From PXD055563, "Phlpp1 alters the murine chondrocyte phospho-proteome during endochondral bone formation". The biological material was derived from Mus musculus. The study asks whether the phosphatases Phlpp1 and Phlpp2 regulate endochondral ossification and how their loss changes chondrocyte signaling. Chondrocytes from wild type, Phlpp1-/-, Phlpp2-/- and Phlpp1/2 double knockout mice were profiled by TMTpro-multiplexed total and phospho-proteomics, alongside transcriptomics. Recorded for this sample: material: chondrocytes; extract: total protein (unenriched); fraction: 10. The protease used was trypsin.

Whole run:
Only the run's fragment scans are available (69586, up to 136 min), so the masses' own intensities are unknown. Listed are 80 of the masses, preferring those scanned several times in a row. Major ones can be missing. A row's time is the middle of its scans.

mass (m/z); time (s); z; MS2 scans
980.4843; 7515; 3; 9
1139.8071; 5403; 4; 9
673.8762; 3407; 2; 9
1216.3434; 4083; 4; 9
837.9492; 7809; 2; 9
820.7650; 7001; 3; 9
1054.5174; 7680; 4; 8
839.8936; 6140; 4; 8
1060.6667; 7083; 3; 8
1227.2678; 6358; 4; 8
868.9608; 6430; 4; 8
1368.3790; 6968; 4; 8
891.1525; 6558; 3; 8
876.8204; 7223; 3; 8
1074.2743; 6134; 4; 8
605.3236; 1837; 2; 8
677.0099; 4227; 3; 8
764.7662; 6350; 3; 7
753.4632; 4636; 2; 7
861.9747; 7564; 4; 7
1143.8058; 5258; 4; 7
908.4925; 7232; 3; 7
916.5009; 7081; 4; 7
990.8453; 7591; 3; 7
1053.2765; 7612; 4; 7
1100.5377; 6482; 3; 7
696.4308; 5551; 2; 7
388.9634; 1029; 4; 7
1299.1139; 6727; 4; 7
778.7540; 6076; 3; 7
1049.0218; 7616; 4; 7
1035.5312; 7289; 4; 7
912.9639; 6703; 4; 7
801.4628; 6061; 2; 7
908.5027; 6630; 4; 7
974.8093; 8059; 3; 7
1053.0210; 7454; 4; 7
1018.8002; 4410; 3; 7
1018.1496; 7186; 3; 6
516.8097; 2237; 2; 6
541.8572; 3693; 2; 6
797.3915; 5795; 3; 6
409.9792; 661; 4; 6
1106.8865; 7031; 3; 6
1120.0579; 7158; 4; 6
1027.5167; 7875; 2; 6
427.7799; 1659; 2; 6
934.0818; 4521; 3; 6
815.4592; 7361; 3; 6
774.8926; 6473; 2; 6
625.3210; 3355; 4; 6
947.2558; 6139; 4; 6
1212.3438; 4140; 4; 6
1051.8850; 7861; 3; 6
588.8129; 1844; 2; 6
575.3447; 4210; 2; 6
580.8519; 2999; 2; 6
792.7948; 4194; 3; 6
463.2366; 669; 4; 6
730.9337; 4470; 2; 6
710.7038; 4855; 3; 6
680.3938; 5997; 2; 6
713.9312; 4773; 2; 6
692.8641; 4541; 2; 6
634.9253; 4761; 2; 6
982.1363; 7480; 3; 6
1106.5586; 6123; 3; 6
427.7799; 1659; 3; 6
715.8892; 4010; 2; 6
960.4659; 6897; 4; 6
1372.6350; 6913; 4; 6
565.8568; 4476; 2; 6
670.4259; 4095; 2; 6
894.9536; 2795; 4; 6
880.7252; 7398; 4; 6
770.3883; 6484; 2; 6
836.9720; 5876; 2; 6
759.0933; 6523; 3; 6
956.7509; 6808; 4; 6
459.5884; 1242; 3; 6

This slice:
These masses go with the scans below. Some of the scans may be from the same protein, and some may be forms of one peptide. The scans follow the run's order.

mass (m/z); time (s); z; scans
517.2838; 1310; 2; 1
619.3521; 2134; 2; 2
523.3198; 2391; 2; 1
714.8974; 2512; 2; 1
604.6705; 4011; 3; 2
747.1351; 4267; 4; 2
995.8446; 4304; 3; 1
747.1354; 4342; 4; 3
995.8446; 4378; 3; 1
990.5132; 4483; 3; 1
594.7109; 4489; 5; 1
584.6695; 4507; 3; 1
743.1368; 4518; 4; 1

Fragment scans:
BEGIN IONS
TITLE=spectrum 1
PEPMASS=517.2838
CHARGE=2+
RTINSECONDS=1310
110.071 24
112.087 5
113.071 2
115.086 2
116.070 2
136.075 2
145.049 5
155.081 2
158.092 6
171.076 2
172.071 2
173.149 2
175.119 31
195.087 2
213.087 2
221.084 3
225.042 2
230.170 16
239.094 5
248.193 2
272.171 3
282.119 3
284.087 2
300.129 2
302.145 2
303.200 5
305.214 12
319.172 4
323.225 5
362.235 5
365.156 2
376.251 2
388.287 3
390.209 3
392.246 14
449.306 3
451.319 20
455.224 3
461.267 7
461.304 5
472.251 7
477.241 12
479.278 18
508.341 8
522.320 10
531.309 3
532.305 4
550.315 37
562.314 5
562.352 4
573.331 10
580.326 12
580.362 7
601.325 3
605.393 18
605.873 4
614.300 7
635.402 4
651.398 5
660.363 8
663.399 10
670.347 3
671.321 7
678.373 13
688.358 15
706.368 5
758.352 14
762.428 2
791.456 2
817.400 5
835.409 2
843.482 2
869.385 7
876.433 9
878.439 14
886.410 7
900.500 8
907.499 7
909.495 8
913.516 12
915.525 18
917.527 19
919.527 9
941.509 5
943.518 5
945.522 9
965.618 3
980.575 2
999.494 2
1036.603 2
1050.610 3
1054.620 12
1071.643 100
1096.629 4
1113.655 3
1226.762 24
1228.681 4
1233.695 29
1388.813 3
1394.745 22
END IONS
Annotation: b4-H2O (282.119) | b4 (300.129) | intact tag (305.214) | y1 (451.319) | y2 (508.341) | y3 (605.393) | y5 (791.456)
Best candidate: GANGEPGK[TMTpro]
P(correct): 0.80
Other possibilities: something unlisted 0.20

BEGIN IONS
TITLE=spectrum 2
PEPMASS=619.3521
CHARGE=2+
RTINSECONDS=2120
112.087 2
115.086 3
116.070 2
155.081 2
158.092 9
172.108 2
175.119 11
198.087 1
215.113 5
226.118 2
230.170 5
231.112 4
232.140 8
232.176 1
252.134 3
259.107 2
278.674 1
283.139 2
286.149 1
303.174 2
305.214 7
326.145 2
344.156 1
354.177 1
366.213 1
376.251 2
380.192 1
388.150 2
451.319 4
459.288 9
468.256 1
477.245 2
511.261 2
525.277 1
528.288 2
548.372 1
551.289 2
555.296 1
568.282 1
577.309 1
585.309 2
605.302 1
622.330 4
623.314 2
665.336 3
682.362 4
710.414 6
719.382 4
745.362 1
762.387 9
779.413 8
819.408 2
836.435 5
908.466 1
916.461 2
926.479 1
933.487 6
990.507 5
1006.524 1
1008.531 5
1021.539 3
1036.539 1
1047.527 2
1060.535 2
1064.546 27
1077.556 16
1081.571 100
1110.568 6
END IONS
Annotation: imm. R-NH3 (112.087) | y1-NH3 (158.092) | y1 (175.119) | internal GPP (252.134) | internal GPQ (283.139) | y3-NH3 (286.149) | y3 (303.174) | intact tag (305.214) | internal PQGA (354.177) | internal PGPQ (380.192) | b2 (459.288) | internal PPGPQ (477.245) | y5-NH3 (511.261) | y5 (528.288) | y6-NH3 (568.282) | y6 (585.309) | y7-NH3 (665.336) | y7 (682.362) | b5 (710.414) | y8-NH3 (762.387) | y8 (779.413) | y9-NH3 (819.408) | y9 (836.435)
Best candidate: [TMTpro]-PGPPGPQGAR
P(correct): 0.98
Other possibilities: none found

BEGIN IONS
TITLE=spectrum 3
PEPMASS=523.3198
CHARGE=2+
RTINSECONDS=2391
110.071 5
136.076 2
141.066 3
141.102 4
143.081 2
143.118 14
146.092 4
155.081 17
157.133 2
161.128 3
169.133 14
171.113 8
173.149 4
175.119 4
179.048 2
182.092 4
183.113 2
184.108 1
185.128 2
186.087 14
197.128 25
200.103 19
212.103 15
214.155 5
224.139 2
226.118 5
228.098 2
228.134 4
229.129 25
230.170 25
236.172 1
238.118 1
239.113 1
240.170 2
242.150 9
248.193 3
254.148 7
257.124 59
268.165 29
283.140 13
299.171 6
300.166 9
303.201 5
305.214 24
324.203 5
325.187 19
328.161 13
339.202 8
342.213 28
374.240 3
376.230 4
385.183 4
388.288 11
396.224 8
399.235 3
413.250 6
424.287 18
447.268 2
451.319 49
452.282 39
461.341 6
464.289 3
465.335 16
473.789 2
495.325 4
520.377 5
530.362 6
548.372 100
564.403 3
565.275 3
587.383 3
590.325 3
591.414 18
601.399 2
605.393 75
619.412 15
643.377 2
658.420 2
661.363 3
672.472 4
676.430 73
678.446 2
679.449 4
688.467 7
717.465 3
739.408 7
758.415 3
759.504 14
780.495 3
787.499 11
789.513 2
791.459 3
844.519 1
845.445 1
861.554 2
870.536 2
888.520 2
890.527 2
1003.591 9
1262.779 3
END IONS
Annotation: b3-H2O (182.092) | b3 (200.103) | internal AGP (226.118) | a4 (229.129) | b4-H2O (239.113) | internal AGI (242.150) | b4 (257.124) | internal GIAG (299.171) | intact tag (305.214) | internal IAGP (339.202) | y1 (451.319) | y2-H2O (530.362) | y2 (548.372) | y3-H2O (587.383) | y3 (605.393) | y4-H2O (658.420) | y4 (676.430) | y5 (789.513)
Best candidate: GAAGIAGPK[TMTpro]
P(correct): 0.99
Other possibilities: none found

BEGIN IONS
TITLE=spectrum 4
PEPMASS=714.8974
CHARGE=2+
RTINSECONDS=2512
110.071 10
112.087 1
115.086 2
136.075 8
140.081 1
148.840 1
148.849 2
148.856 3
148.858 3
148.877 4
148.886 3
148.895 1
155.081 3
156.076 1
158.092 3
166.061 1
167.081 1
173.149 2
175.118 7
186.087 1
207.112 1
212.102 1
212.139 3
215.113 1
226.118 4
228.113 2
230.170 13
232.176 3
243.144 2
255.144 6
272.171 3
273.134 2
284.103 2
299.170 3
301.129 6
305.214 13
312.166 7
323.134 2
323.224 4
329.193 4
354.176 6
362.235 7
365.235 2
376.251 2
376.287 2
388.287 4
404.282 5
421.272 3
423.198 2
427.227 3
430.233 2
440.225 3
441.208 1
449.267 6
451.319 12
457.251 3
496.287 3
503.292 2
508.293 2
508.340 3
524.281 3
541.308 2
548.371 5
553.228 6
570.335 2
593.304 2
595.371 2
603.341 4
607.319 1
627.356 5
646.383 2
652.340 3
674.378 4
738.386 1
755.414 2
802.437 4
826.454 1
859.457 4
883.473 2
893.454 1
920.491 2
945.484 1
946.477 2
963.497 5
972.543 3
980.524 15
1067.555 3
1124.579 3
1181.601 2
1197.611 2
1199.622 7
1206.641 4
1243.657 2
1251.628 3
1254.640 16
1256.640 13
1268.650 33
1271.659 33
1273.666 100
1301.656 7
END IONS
Annotation: imm. R-NH3 (112.087) | y1-NH3 (158.092) | y1 (175.118) | internal PGA (226.118) | y2-NH3 (255.144) | y2 (272.171) | internal QGL (299.170) | intact tag (305.214) | y3-NH3 (312.166) | y3 (329.193) | internal PGAQ (354.176) | b1 (362.235) | a2 (421.272) | internal QGLQ (427.227) | y4-NH3 (440.225) | b2 (449.267) | y4 (457.251) | internal PGAQGL (524.281) | y5 (570.335) | b4 (603.341) | y6 (627.356) | a5 (646.383) | b5 (674.378) | y7-NH3 (738.386) | y7 (755.414) | b6 (802.437) | y8 (826.454) | b7 (859.457) | y9 (883.473) | y10-NH3 (963.497) | b8 (972.543) | y10 (980.524) | y11 (1067.555)
Best candidate: [TMTpro]-GSPGAQGLQGPR
P(correct): 0.99
Other possibilities: none found

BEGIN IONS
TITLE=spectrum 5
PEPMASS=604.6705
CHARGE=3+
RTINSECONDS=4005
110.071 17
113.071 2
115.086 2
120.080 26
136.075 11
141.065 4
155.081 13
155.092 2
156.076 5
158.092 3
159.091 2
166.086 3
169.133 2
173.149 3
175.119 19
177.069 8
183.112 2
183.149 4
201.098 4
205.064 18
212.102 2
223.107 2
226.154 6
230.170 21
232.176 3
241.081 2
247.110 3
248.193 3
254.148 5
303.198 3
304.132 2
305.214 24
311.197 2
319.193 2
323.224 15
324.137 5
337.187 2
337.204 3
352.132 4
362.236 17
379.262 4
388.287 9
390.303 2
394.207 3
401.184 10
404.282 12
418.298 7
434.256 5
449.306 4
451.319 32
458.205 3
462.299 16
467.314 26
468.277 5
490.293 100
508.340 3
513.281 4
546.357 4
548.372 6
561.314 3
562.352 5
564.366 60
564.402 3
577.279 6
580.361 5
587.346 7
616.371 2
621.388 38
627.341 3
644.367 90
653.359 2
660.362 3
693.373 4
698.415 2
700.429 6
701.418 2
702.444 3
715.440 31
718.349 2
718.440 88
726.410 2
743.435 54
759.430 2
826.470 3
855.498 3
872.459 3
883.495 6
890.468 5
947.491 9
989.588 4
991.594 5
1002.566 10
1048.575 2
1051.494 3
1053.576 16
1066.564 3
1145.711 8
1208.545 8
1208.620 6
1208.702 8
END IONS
Annotation: imm. F (120.080) | internal PG (155.081) | internal M[Oxidation]G-CO (177.069) | internal M[Oxidation]G (205.064) | internal VM[Oxidation] (247.110) | internal PGV (254.148) | internal GVM[Oxidation] (304.132) | intact tag (305.214) | y3²⁺ (311.197) | internal M[Oxidation]GF (352.132) | b1 (362.236) | internal PGVM[Oxidation] (401.184) | y1 (451.319) | internal PGVM[Oxidation]G (458.205) | a2 (462.299) | b2 (490.293) | y2-H2O (546.357) | y2 (564.366) | b3 (587.346) | a4 (616.371) | y3 (621.388) | b4-NH3 (627.341) | b4 (644.367) | y4-H2O (700.429) | y4-NH3 (701.418) | a5 (715.440) | y4 (718.440) | b5-NH3 (726.410) | b5 (743.435) | b6-CH4SO (826.470) | b6-H2O (872.459) | b7-CH4SO (883.495) | b6 (890.468) | b7 (947.491) | y9-NH3 (1208.620)
Best candidate: [TMTpro]-GQPGVM[Oxidation]GFPGP[Oxidation]K[TMTpro]
P(correct): 0.75
Other possibilities: something unlisted 0.25

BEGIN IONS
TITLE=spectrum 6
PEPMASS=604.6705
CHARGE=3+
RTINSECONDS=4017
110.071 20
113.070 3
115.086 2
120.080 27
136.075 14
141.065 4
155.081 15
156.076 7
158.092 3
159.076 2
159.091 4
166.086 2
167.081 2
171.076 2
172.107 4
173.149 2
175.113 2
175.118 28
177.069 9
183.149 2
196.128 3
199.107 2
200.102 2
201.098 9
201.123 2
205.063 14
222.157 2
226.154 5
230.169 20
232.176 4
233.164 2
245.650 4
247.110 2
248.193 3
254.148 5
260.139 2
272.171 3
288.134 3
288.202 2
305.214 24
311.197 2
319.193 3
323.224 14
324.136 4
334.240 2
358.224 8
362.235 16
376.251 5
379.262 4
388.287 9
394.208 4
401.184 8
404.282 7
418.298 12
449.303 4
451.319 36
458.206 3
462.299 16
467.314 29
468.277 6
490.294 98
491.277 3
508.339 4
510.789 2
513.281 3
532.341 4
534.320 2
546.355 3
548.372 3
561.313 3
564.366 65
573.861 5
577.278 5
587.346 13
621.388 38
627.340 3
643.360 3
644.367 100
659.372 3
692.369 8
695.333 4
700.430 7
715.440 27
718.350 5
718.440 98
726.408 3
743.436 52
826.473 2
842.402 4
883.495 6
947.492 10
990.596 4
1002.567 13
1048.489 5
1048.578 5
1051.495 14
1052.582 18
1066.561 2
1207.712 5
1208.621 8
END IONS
Annotation: imm. F (120.080) | internal PG (155.081) | internal GP[Oxidation] (171.076) | internal M[Oxidation]G-CO (177.069) | internal M[Oxidation]G (205.063) | internal VM[Oxidation] (247.110) | internal PGV (254.148) | intact tag (305.214) | y3²⁺ (311.197) | a1 (334.240) | b1 (362.235) | internal PGVM[Oxidation] (401.184) | y1 (451.319) | internal PGVM[Oxidation]G (458.206) | a2 (462.299) | b2 (490.294) | y2-H2O (546.355) | y2 (564.366) | b3 (587.346) | y3 (621.388) | b4-NH3 (627.340) | b4 (644.367) | y4-H2O (700.430) | a5 (715.440) | y4 (718.440) | b5-NH3 (726.408) | b5 (743.436) | b6-CH4SO (826.473) | b7-CH4SO (883.495) | b7 (947.492) | y9-NH3 (1208.621)
Best candidate: [TMTpro]-GQPGVM[Oxidation]GFPGP[Oxidation]K[TMTpro]
P(correct): 0.75
Other possibilities: something unlisted 0.25

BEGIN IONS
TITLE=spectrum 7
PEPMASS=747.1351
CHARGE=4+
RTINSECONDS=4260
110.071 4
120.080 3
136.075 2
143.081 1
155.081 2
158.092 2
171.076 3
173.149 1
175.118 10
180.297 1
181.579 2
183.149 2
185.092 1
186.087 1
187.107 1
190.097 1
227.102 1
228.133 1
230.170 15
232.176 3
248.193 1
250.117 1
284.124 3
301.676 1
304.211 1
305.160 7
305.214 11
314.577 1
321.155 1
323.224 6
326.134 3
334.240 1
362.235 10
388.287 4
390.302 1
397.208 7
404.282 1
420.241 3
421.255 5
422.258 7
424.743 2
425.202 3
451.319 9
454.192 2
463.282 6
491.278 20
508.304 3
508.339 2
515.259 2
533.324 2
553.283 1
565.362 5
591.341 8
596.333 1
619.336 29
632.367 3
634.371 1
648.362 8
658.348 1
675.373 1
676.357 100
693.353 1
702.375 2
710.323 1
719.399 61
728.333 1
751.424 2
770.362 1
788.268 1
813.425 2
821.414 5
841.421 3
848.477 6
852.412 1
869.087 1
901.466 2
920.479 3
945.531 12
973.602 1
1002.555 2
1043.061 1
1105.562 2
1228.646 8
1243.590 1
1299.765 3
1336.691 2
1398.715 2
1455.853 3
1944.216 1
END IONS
Annotation: imm. F (120.080) | internal P[Oxidation]G-CO (143.081) | internal PG (155.081) | internal QG-CO (158.092) | internal P[Oxidation]G (171.076) | internal PS (185.092) | internal QG (186.087) | internal P[Oxidation]P[Oxidation] (227.102) | internal P[Oxidation]GP[Oxidation] (284.124) | intact tag (305.214) | a1 (334.240) | b1 (362.235) | internal LP[Oxidation]GP[Oxidation] (397.208) | y6²⁺ (424.743) | y1 (451.319) | internal P[Oxidation]GP[Oxidation]P[Oxidation]G (454.192) | a2 (463.282) | b2 (491.278) | y2 (508.339) | y3 (565.362) | a3 (591.341) | b3 (619.336) | a4 (648.362) | b4-H2O (658.348) | b4 (676.357) | y5 (751.424) | y6 (848.477) | b7 (901.466) | y7 (945.531) | y8 (1002.555) | y10 (1228.646) | y12 (1398.715)
Best candidate: [TMTpro]-GEQGAPGPSGFQGLP[Oxidation]GP[Oxidation]P[Oxidation]GPPGEGGK[TMTpro]
P(correct): 0.70
Other possibilities: something unlisted 0.30

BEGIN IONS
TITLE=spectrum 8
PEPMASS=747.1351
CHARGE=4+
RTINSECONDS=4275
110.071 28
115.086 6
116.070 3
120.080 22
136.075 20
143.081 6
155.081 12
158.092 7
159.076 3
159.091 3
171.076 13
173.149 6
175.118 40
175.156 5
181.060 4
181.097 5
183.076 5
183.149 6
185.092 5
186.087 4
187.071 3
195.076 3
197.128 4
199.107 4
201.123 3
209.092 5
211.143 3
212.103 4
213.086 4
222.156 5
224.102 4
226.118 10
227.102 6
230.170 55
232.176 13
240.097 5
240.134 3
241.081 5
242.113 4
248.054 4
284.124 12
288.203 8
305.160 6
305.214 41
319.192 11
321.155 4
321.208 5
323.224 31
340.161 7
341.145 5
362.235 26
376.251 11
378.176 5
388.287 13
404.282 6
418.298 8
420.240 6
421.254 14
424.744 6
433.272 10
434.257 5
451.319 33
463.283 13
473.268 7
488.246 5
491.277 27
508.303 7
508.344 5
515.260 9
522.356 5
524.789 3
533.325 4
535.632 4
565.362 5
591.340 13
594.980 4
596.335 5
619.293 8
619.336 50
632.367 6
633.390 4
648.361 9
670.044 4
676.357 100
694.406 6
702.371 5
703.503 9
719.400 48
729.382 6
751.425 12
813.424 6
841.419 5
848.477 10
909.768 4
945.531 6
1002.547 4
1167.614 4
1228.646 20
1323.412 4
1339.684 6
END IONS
Annotation: imm. F (120.080) | internal GAP[Oxidation] (242.113) | internal PGE (284.124) | intact tag (305.214) | internal PGEG (341.145) | b1 (362.235) | y6²⁺ (424.744) | y1 (451.319) | a2 (463.283) | y7²⁺ (473.268) | b2 (491.277) | y2 (508.344) | y3 (565.362) | a3 (591.340) | b3 (619.336) | a4 (648.361) | b4 (676.357) | y4 (694.406) | b5-H2O (729.382) | y5 (751.425) | y6 (848.477) | y7 (945.531) | y8 (1002.547)
Best candidate: [TMTpro]-GEQGAP[Oxidation]GPSGFQGLP[Oxidation]GPP[Oxidation]GPPGEGGK[TMTpro]
P(correct): 0.35
Other possibilities: [TMTpro]-GEQGAP[Oxidation]GPSGFQGLPGP[Oxidation]P[Oxidation]GPPGEGGK[TMTpro] 0.15; [TMTpro]-GEQGAPGPSGFQGLP[Oxidation]GP[Oxidation]P[Oxidation]GPPGEGGK[TMTpro] 0.15; something unlisted 0.35

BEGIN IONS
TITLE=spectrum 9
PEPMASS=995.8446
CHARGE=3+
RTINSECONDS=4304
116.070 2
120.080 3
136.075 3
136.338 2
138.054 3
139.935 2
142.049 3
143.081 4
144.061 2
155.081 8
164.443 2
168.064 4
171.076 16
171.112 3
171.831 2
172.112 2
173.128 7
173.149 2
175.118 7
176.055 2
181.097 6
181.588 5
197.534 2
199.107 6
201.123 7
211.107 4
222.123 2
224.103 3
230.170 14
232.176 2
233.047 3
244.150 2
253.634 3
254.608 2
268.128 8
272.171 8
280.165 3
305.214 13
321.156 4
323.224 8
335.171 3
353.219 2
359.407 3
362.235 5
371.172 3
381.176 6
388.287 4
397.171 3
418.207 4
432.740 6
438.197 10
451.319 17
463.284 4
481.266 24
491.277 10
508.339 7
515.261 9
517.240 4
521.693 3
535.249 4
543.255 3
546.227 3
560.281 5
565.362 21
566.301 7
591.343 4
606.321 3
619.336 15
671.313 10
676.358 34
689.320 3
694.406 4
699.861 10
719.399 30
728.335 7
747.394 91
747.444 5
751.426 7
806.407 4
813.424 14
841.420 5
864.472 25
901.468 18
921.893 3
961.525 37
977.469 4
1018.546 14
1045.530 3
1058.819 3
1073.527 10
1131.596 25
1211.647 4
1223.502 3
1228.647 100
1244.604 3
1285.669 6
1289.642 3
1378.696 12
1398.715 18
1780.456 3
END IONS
Annotation: imm. F (120.080) | internal P[Oxidation]G-CO (143.081) | internal PG (155.081) | internal P[Oxidation]G (171.076) | internal GL (171.112) | internal PP[Oxidation] (211.107) | internal P[Oxidation]GP (268.128) | intact tag (305.214) | b1 (362.235) | internal P[Oxidation]GPP[Oxidation] (381.176) | internal PP[Oxidation]GE (397.171) | y6²⁺ (432.740) | internal P[Oxidation]GPP[Oxidation]G (438.197) | y1 (451.319) | a2 (463.284) | y7²⁺ (481.266) | b2 (491.277) | y2 (508.339) | internal PSGFQ (517.240) | internal P[Oxidation]GPP[Oxidation]GP (535.249) | internal PGPSGF (543.255) | y3 (565.362) | y9²⁺ (566.301) | a3 (591.343) | b3 (619.336) | b4 (676.358) | y4 (694.406) | y12²⁺ (699.861) | a5 (719.399) | b5 (747.394) | y5 (751.426) | y6 (864.472) | b7 (901.468) | y7 (961.525) | y8 (1018.546) | y9 (1131.596) | y10 (1228.647) | y11 (1285.669) | b11 (1289.642) | y12 (1398.715)
Best candidate: [TMTpro]-GEQGAPGPSGFQGLP[Oxidation]GPP[Oxidation]GPP[Oxidation]GEGGK[TMTpro]
P(correct): 0.90
Other possibilities: none found

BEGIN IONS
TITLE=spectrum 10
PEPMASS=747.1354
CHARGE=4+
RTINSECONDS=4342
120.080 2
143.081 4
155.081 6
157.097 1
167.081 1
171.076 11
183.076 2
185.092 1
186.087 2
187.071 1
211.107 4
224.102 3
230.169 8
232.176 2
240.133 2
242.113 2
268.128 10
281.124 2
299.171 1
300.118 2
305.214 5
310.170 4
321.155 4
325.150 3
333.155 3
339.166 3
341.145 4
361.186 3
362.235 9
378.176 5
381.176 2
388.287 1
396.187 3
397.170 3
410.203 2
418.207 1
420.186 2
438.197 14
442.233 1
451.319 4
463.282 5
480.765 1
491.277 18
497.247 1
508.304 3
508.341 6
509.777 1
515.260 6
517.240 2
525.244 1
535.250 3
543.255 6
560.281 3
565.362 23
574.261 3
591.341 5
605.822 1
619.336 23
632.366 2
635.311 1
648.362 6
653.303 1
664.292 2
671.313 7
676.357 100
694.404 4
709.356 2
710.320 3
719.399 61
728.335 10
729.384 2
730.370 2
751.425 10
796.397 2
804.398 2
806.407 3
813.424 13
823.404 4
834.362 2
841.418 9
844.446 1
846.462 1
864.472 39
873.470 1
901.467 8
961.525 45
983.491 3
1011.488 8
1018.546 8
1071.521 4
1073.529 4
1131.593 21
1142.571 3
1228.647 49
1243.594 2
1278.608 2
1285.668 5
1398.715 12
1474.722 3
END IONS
Same neutral mass as scan 9, at another charge. Shared peaks include that scan's y5, y6, y7, y8, y9, y10, y11 and y12.
Annotation: imm. F (120.080) | internal P[Oxidation]G-CO (143.081) | internal PG (155.081) | internal PS-CO (157.097) | internal PS-H2O (167.081) | internal P[Oxidation]G (171.076) | internal PS (185.092) | internal QG (186.087) | internal GE (187.071) | internal PP[Oxidation] (211.107) | internal GPS-H2O (224.102) | internal GPS (242.113) | internal P[Oxidation]GP (268.128) | internal QGL (299.171) | internal P[Oxidation]GE (300.118) | intact tag (305.214) | internal GPP[Oxidation]G (325.150) | internal GFQ (333.155) | internal PGPS (339.166) | b1 (362.235) | internal P[Oxidation]GPP[Oxidation] (381.176) | internal PGPSG (396.187) | internal PP[Oxidation]GE (397.170) | internal SGFQ (420.186) | internal P[Oxidation]GPP[Oxidation]G (438.197) | y1 (451.319) | a2 (463.282) | b2 (491.277) | y2 (508.341) | y8²⁺ (509.777) | internal PSGFQ (517.240) | internal P[Oxidation]GPP[Oxidation]GP (535.250) | internal PGPSGF (543.255) | y3 (565.362) | internal PSGFQG (574.261) | a3 (591.341) | y10-H2O²⁺ (605.822) | b3 (619.336) | a4 (648.362) | b4 (676.357) | y4 (694.404) | b5-H2O (729.384) | b5-NH3 (730.370) | y5 (751.425) | b6 (844.446) | y6-H2O (846.462) | y6 (864.472) | a7 (873.470) | b7 (901.467) | y7 (961.525) | y8 (1018.546) | y9 (1131.593) | b10 (1142.571) | y10 (1228.647) | y11 (1285.668) | y12 (1398.715) | b13 (1474.722)
Best candidate: [TMTpro]-GEQGAPGPSGFQGLP[Oxidation]GPP[Oxidation]GPP[Oxidation]GEGGK[TMTpro]
P(correct): 0.75
Other possibilities: something unlisted 0.25

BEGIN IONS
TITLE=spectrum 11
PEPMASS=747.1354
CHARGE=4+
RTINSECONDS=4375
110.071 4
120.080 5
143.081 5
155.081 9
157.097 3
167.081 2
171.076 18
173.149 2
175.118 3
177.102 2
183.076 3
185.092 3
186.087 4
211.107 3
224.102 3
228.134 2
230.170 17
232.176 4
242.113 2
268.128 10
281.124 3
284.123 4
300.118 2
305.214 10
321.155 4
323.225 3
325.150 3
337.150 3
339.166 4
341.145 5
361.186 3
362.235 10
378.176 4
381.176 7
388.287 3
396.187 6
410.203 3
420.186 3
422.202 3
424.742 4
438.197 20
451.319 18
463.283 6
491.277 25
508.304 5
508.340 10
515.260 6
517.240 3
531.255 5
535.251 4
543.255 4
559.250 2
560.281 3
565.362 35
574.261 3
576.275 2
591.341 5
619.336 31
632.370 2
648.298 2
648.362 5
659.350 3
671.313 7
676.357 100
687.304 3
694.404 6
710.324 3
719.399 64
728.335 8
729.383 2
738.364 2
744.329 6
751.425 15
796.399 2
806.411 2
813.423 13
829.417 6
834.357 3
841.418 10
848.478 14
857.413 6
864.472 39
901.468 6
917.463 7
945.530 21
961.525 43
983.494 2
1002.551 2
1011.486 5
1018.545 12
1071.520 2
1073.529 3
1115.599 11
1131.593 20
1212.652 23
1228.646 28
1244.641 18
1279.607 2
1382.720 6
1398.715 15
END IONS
Annotation: imm. F (120.080) | internal GAP[Oxidation] (242.113) | internal P[Oxidation]GP (268.128) | internal PGE (284.123) | intact tag (305.214) | internal GPP[Oxidation]G (325.150) | internal AP[Oxidation]GP (339.166) | internal PGEG (341.145) | b1 (362.235) | internal P[Oxidation]GPP[Oxidation] (381.176) | internal SGFQ (420.186) | internal P[Oxidation]GPPG (422.202) | y6²⁺ (424.742) | internal P[Oxidation]GPP[Oxidation]G (438.197) | y1 (451.319) | a2 (463.283) | b2 (491.277) | y2 (508.340) | internal PSGFQ (517.240) | internal P[Oxidation]GPP[Oxidation]GP (535.251) | internal P[Oxidation]GPSGF (559.250) | y3 (565.362) | internal PSGFQG (574.261) | a3 (591.341) | b3 (619.336) | a4 (648.362) | b4 (676.357) | y4 (694.404) | b5-H2O (729.383) | y5 (751.425) | y6 (848.478) | b7 (917.463) | y7 (945.530) | y8 (1002.551) | y9 (1115.599) | y10 (1212.652) | y12 (1382.720)
Best candidate: [TMTpro]-GEQGAP[Oxidation]GPSGFQGLP[Oxidation]GPP[Oxidation]GPPGEGGK[TMTpro]
P(correct): 0.25
Other possibilities: [TMTpro]-GEQGAP[Oxidation]GPSGFQGLPGPP[Oxidation]GPP[Oxidation]GEGGK[TMTpro] 0.10; [TMTpro]-GEQGAP[Oxidation]GPSGFQGLP[Oxidation]GPPGPP[Oxidation]GEGGK[TMTpro] 0.10; [TMTpro]-GEQGAPGPSGFQGLP[Oxidation]GPP[Oxidation]GPP[Oxidation]GEGGK[TMTpro] 0.10; something unlisted 0.45

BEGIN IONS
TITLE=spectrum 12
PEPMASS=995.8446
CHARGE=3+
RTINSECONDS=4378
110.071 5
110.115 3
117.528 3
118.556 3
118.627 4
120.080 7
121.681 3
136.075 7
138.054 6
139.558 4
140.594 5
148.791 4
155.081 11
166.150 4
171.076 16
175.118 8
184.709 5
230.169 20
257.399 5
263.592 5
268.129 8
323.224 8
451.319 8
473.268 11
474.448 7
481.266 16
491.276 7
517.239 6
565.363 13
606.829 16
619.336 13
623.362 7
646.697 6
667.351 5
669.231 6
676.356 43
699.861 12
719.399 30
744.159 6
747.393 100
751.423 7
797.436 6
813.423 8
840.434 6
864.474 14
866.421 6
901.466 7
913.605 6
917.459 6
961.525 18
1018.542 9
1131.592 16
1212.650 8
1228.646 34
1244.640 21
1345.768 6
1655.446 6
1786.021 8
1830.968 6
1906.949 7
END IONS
The same precursor as scan 9. Recurring here: that scan's y5, y6, y7, y7²⁺, y8, y9, y10 and y12²⁺.
Annotation: imm. F (120.080) | internal PG (155.081) | internal P[Oxidation]G (171.076) | internal P[Oxidation]GP (268.129) | y1 (451.319) | b2-H2O (473.268) | y7²⁺ (481.266) | b2 (491.276) | internal PSGFQ (517.239) | y3 (565.363) | b3 (619.336) | b4 (676.356) | y12²⁺ (699.861) | a5 (719.399) | b5 (747.393) | y5 (751.423) | y15-NH3²⁺ (840.434) | y6 (864.474) | b7 (901.466) | y7 (961.525) | y8 (1018.542) | y9 (1131.592) | y10 (1228.646)
Best candidate: [TMTpro]-GEQGAPGPSGFQGLP[Oxidation]GPP[Oxidation]GPP[Oxidation]GEGGK[TMTpro]
P(correct): 0.65
Other possibilities: something unlisted 0.35

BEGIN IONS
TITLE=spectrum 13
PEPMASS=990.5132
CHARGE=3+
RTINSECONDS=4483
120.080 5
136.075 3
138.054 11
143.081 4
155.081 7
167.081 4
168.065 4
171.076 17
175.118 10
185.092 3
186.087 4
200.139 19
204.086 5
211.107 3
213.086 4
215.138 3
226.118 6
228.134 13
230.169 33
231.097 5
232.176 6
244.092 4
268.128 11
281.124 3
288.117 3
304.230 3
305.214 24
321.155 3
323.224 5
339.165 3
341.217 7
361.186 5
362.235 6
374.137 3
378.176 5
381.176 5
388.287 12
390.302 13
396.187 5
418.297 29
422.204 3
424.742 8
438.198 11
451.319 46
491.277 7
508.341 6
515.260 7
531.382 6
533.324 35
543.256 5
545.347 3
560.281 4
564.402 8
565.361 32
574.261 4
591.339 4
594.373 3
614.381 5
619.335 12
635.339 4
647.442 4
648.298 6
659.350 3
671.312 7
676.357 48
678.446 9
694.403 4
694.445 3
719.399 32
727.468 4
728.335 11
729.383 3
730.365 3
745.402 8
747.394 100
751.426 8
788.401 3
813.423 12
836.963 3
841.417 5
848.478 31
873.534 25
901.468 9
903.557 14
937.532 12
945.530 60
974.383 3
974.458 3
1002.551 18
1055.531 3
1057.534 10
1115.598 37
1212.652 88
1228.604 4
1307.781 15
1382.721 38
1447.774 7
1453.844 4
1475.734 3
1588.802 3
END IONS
Against scan 9, this peptide measures about 15.99 Da lighter. The peaks in common include that scan's b4, b5, b7, y1, y2, y3, y4 and y5. Shifted by that mass, divided by the ion's charge: scan 9's y6 to 848.478, y6²⁺ to 424.742, y7 to 945.530, y8 to 1002.551, y9 to 1115.598.
Annotation: imm. F (120.080) | internal P[Oxidation]G-CO (143.081) | internal PG (155.081) | internal PS-H2O (167.081) | internal P[Oxidation]G (171.076) | internal PS (185.092) | internal QG (186.087) | internal PP[Oxidation] (211.107) | internal GAP (226.118) | internal GEG (244.092) | internal P[Oxidation]GP (268.128) | intact tag (305.214) | internal PGPS (339.165) | b1 (362.235) | internal P[Oxidation]GPP[Oxidation] (381.176) | internal PGPSG (396.187) | internal P[Oxidation]GPPG (422.204) | y6²⁺ (424.742) | internal P[Oxidation]GPP[Oxidation]G (438.198) | y1 (451.319) | b2 (491.277) | y2 (508.341) | internal PGPSGF (543.256) | y3 (565.361) | internal PSGFQG (574.261) | a3 (591.339) | b3 (619.335) | y11²⁺ (635.339) | b4 (676.357) | y4 (694.403) | a5 (719.399) | b5-H2O (729.383) | b5-NH3 (730.365) | b5 (747.394) | y5 (751.426) | y6 (848.478) | b7 (901.468) | y7 (945.530) | y8 (1002.551) | y9 (1115.598) | y10 (1212.652) | y12 (1382.721)
Best candidate: [TMTpro]-GEQGAPGPSGFQGLP[Oxidation]GPP[Oxidation]GPPGEGGK[TMTpro]
P(correct): 0.75
Other possibilities: something unlisted 0.25

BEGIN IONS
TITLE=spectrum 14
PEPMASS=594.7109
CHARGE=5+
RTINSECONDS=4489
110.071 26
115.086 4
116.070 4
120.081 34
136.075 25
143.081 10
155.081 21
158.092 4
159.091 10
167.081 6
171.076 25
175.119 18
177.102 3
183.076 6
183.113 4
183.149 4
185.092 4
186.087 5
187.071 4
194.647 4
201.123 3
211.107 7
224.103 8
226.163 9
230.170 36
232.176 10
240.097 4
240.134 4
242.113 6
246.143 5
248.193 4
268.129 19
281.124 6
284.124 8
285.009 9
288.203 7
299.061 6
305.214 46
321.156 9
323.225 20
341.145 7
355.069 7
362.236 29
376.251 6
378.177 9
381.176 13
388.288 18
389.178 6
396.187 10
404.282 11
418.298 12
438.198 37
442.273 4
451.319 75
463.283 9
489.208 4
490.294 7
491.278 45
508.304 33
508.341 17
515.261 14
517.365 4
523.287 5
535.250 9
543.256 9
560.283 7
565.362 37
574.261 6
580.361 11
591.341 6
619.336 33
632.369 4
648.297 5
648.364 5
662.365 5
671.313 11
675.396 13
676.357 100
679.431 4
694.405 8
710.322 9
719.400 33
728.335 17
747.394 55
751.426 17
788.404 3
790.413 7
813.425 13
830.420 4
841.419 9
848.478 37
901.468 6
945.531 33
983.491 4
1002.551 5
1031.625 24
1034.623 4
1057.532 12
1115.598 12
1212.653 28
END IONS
Relative to scan 9, this peptide measures about 15.99 Da lighter. The peaks in common include that scan's b4, b5, b7, y1, y2, y3, y4 and y5. Moved by the same mass: that scan's y6 to 848.478, y7 to 945.531, y8 to 1002.551, y9 to 1115.598, y10 to 1212.653.
Annotation: imm. F (120.081) | internal P[Oxidation]G-CO (143.081) | internal PG (155.081) | internal QG-CO (158.092) | internal PS-H2O (167.081) | internal P[Oxidation]G (171.076) | internal PP[Oxidation]-CO (183.113) | internal PS (185.092) | internal QG (186.087) | internal GE (187.071) | internal PP[Oxidation] (211.107) | internal GPS-H2O (224.103) | y1²⁺ (226.163) | internal GPS (242.113) | internal P[Oxidation]GP (268.129) | internal PGE (284.124) | intact tag (305.214) | internal PGEG (341.145) | b1 (362.236) | internal P[Oxidation]GPP[Oxidation] (381.176) | internal PSGF (389.178) | internal PGPSG (396.187) | internal P[Oxidation]GPP[Oxidation]G (438.198) | y1 (451.319) | a2 (463.283) | b2 (491.278) | y2 (508.341) | internal P[Oxidation]GPP[Oxidation]GP (535.250) | internal PGPSGF (543.256) | y3 (565.362) | internal PSGFQG (574.261) | a3 (591.341) | b3 (619.336) | a4 (648.364) | b4 (676.357) | y4 (694.405) | a5 (719.400) | b5 (747.394) | y5 (751.426) | y6 (848.478) | b7 (901.468) | y7 (945.531) | y8 (1002.551) | y9 (1115.598) | y10 (1212.653)
Best candidate: [TMTpro]-GEQGAPGPSGFQGLP[Oxidation]GPP[Oxidation]GPPGEGGK[TMTpro]
P(correct): 0.65
Other possibilities: something unlisted 0.35

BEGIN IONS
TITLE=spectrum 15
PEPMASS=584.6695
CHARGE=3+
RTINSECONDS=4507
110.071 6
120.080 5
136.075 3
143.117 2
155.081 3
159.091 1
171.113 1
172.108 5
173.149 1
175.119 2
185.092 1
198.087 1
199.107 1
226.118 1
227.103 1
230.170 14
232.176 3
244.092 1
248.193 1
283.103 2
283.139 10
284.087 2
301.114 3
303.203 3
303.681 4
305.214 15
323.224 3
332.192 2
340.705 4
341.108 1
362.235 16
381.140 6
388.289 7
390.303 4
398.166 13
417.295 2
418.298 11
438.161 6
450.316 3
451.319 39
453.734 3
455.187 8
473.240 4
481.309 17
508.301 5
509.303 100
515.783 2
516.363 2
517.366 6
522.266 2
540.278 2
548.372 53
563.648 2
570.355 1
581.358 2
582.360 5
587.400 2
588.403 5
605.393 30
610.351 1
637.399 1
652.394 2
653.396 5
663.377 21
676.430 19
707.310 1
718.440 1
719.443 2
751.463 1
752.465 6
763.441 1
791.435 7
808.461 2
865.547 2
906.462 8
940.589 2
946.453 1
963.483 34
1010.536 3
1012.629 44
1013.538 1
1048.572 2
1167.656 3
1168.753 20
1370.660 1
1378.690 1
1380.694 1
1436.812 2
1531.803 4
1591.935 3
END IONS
Annotation: imm. F (120.080) | internal GL-CO (143.117) | internal PG (155.081) | internal GL (171.113) | internal AGP (226.118) | internal QD (244.092) | internal PGQ (283.139) | internal GQD (301.114) | y3²⁺ (303.203) | intact tag (305.214) | b1 (362.235) | internal PGQD (398.166) | y1 (451.319) | internal PGQDG (455.187) | a2 (481.309) | b2 (509.303) | y2 (548.372) | y3 (605.393) | b4 (663.377) | y4 (676.430) | a5 (763.441) | b5 (791.435) | b6 (906.462) | b7-NH3 (946.453) | b7 (963.483)
Best candidate: [TMTpro]-GFPGQDGLAGPK[TMTpro]
P(correct): 0.99
Other possibilities: none found

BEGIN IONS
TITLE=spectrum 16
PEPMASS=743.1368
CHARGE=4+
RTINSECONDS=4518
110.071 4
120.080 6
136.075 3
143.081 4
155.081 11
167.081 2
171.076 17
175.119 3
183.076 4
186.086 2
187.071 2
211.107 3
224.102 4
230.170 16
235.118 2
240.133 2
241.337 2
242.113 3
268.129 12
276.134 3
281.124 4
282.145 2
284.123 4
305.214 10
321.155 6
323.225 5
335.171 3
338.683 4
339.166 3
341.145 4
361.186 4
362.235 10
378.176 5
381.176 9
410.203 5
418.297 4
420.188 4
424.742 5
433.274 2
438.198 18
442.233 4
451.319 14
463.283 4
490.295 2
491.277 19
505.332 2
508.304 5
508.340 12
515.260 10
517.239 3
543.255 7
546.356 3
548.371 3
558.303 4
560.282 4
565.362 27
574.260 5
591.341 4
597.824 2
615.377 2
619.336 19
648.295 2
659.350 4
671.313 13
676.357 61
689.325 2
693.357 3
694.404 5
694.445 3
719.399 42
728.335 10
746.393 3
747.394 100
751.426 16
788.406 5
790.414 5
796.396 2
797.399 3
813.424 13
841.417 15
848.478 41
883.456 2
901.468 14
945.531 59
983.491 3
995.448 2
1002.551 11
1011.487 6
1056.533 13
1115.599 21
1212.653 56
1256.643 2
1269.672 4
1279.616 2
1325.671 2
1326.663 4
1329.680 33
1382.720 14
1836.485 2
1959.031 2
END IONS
Relative to scan 9, this peptide measures about 15.99 Da lighter. Recurring here: that scan's b4, b5, b7, y1, y2, y3, y4 and y5. Shifted by that mass, divided by the ion's charge: scan 9's y6 to 848.478, y6²⁺ to 424.742, y7 to 945.531, y8 to 1002.551, y9 to 1115.599.
Annotation: imm. F (120.080) | internal P[Oxidation]G-CO (143.081) | internal PG (155.081) | internal P[Oxidation]G (171.076) | internal QG (186.086) | internal GE (187.071) | internal PP[Oxidation] (211.107) | internal GPS-H2O (224.102) | internal GPS (242.113) | internal P[Oxidation]GP (268.129) | internal FQ (276.134) | internal PGE (284.123) | intact tag (305.214) | internal PGPS (339.166) | internal PGEG (341.145) | b1 (362.235) | internal P[Oxidation]GPP[Oxidation] (381.176) | internal SGFQ (420.188) | y6²⁺ (424.742) | internal P[Oxidation]GPP[Oxidation]G (438.198) | y1 (451.319) | a2 (463.283) | b2 (491.277) | y2 (508.340) | internal PSGFQ (517.239) | internal PGPSGF (543.255) | y9²⁺ (558.303) | y3 (565.362) | internal PSGFQG (574.260) | a3 (591.341) | y10-H2O²⁺ (597.824) | b3 (619.336) | b4 (676.357) | y4 (694.404) | a5 (719.399) | b5 (747.394) | y5 (751.426) | y6 (848.478) | b7-H2O (883.456) | b7 (901.468) | y7 (945.531) | y8 (1002.551) | y9 (1115.599) | y10 (1212.653) | y11 (1269.672) | y12 (1382.720)
Best candidate: [TMTpro]-GEQGAPGPSGFQGLP[Oxidation]GPP[Oxidation]GPPGEGGK[TMTpro]
P(correct): 0.85
Other possibilities: something unlisted 0.15

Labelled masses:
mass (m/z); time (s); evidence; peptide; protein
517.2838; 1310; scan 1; GANGEPGK[TMTpro] (uncertain); Col2a1, if the peptide is right
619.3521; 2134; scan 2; [TMTpro]-PGPPGPQGAR; Col2a1
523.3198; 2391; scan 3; GAAGIAGPK[TMTpro]; Col2a1
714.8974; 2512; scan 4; [TMTpro]-GSPGAQGLQGPR; Col2a1
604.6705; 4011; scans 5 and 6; [TMTpro]-GQPGVM[Oxidation]GFPGP[Oxidation]K[TMTpro] (uncertain); Col2a1 (or a close relative), if the peptide is right
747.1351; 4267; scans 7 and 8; [TMTpro]-GEQGAPGPSGFQGLP[Oxidation]GP[Oxidation]P[Oxidation]GPPGEGGK[TMTpro] (uncertain); Col2a1, if the peptide is right
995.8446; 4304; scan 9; [TMTpro]-GEQGAPGPSGFQGLP[Oxidation]GPP[Oxidation]GPP[Oxidation]GEGGK[TMTpro]; Col2a1
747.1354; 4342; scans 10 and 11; [TMTpro]-GEQGAPGPSGFQGLP[Oxidation]GPP[Oxidation]GPP[Oxidation]GEGGK[TMTpro] (uncertain); Col2a1, if the peptide is right
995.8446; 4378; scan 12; [TMTpro]-GEQGAPGPSGFQGLP[Oxidation]GPP[Oxidation]GPP[Oxidation]GEGGK[TMTpro] (uncertain); Col2a1, if the peptide is right
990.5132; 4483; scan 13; [TMTpro]-GEQGAPGPSGFQGLP[Oxidation]GPP[Oxidation]GPPGEGGK[TMTpro] (uncertain); Col2a1, if the peptide is right
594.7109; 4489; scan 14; [TMTpro]-GEQGAPGPSGFQGLP[Oxidation]GPP[Oxidation]GPPGEGGK[TMTpro] (uncertain); Col2a1, if the peptide is right
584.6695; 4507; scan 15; [TMTpro]-GFPGQDGLAGPK[TMTpro]; Col2a1
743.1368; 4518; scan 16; [TMTpro]-GEQGAPGPSGFQGLP[Oxidation]GPP[Oxidation]GPPGEGGK[TMTpro]; Col2a1

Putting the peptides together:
- Scans 2, 3, 4, 9, 15 and 16: 5 peptides of Collagen alpha-1(II) chain (Col2a1, P28481). These scans cover residues 516-527, 587-596, 654-679, 708-719 and 756-764 of its 1487 residues. Scans 1, 5, 6, 7, 8, 10, 11, 12, 13 and 14 may belong here too.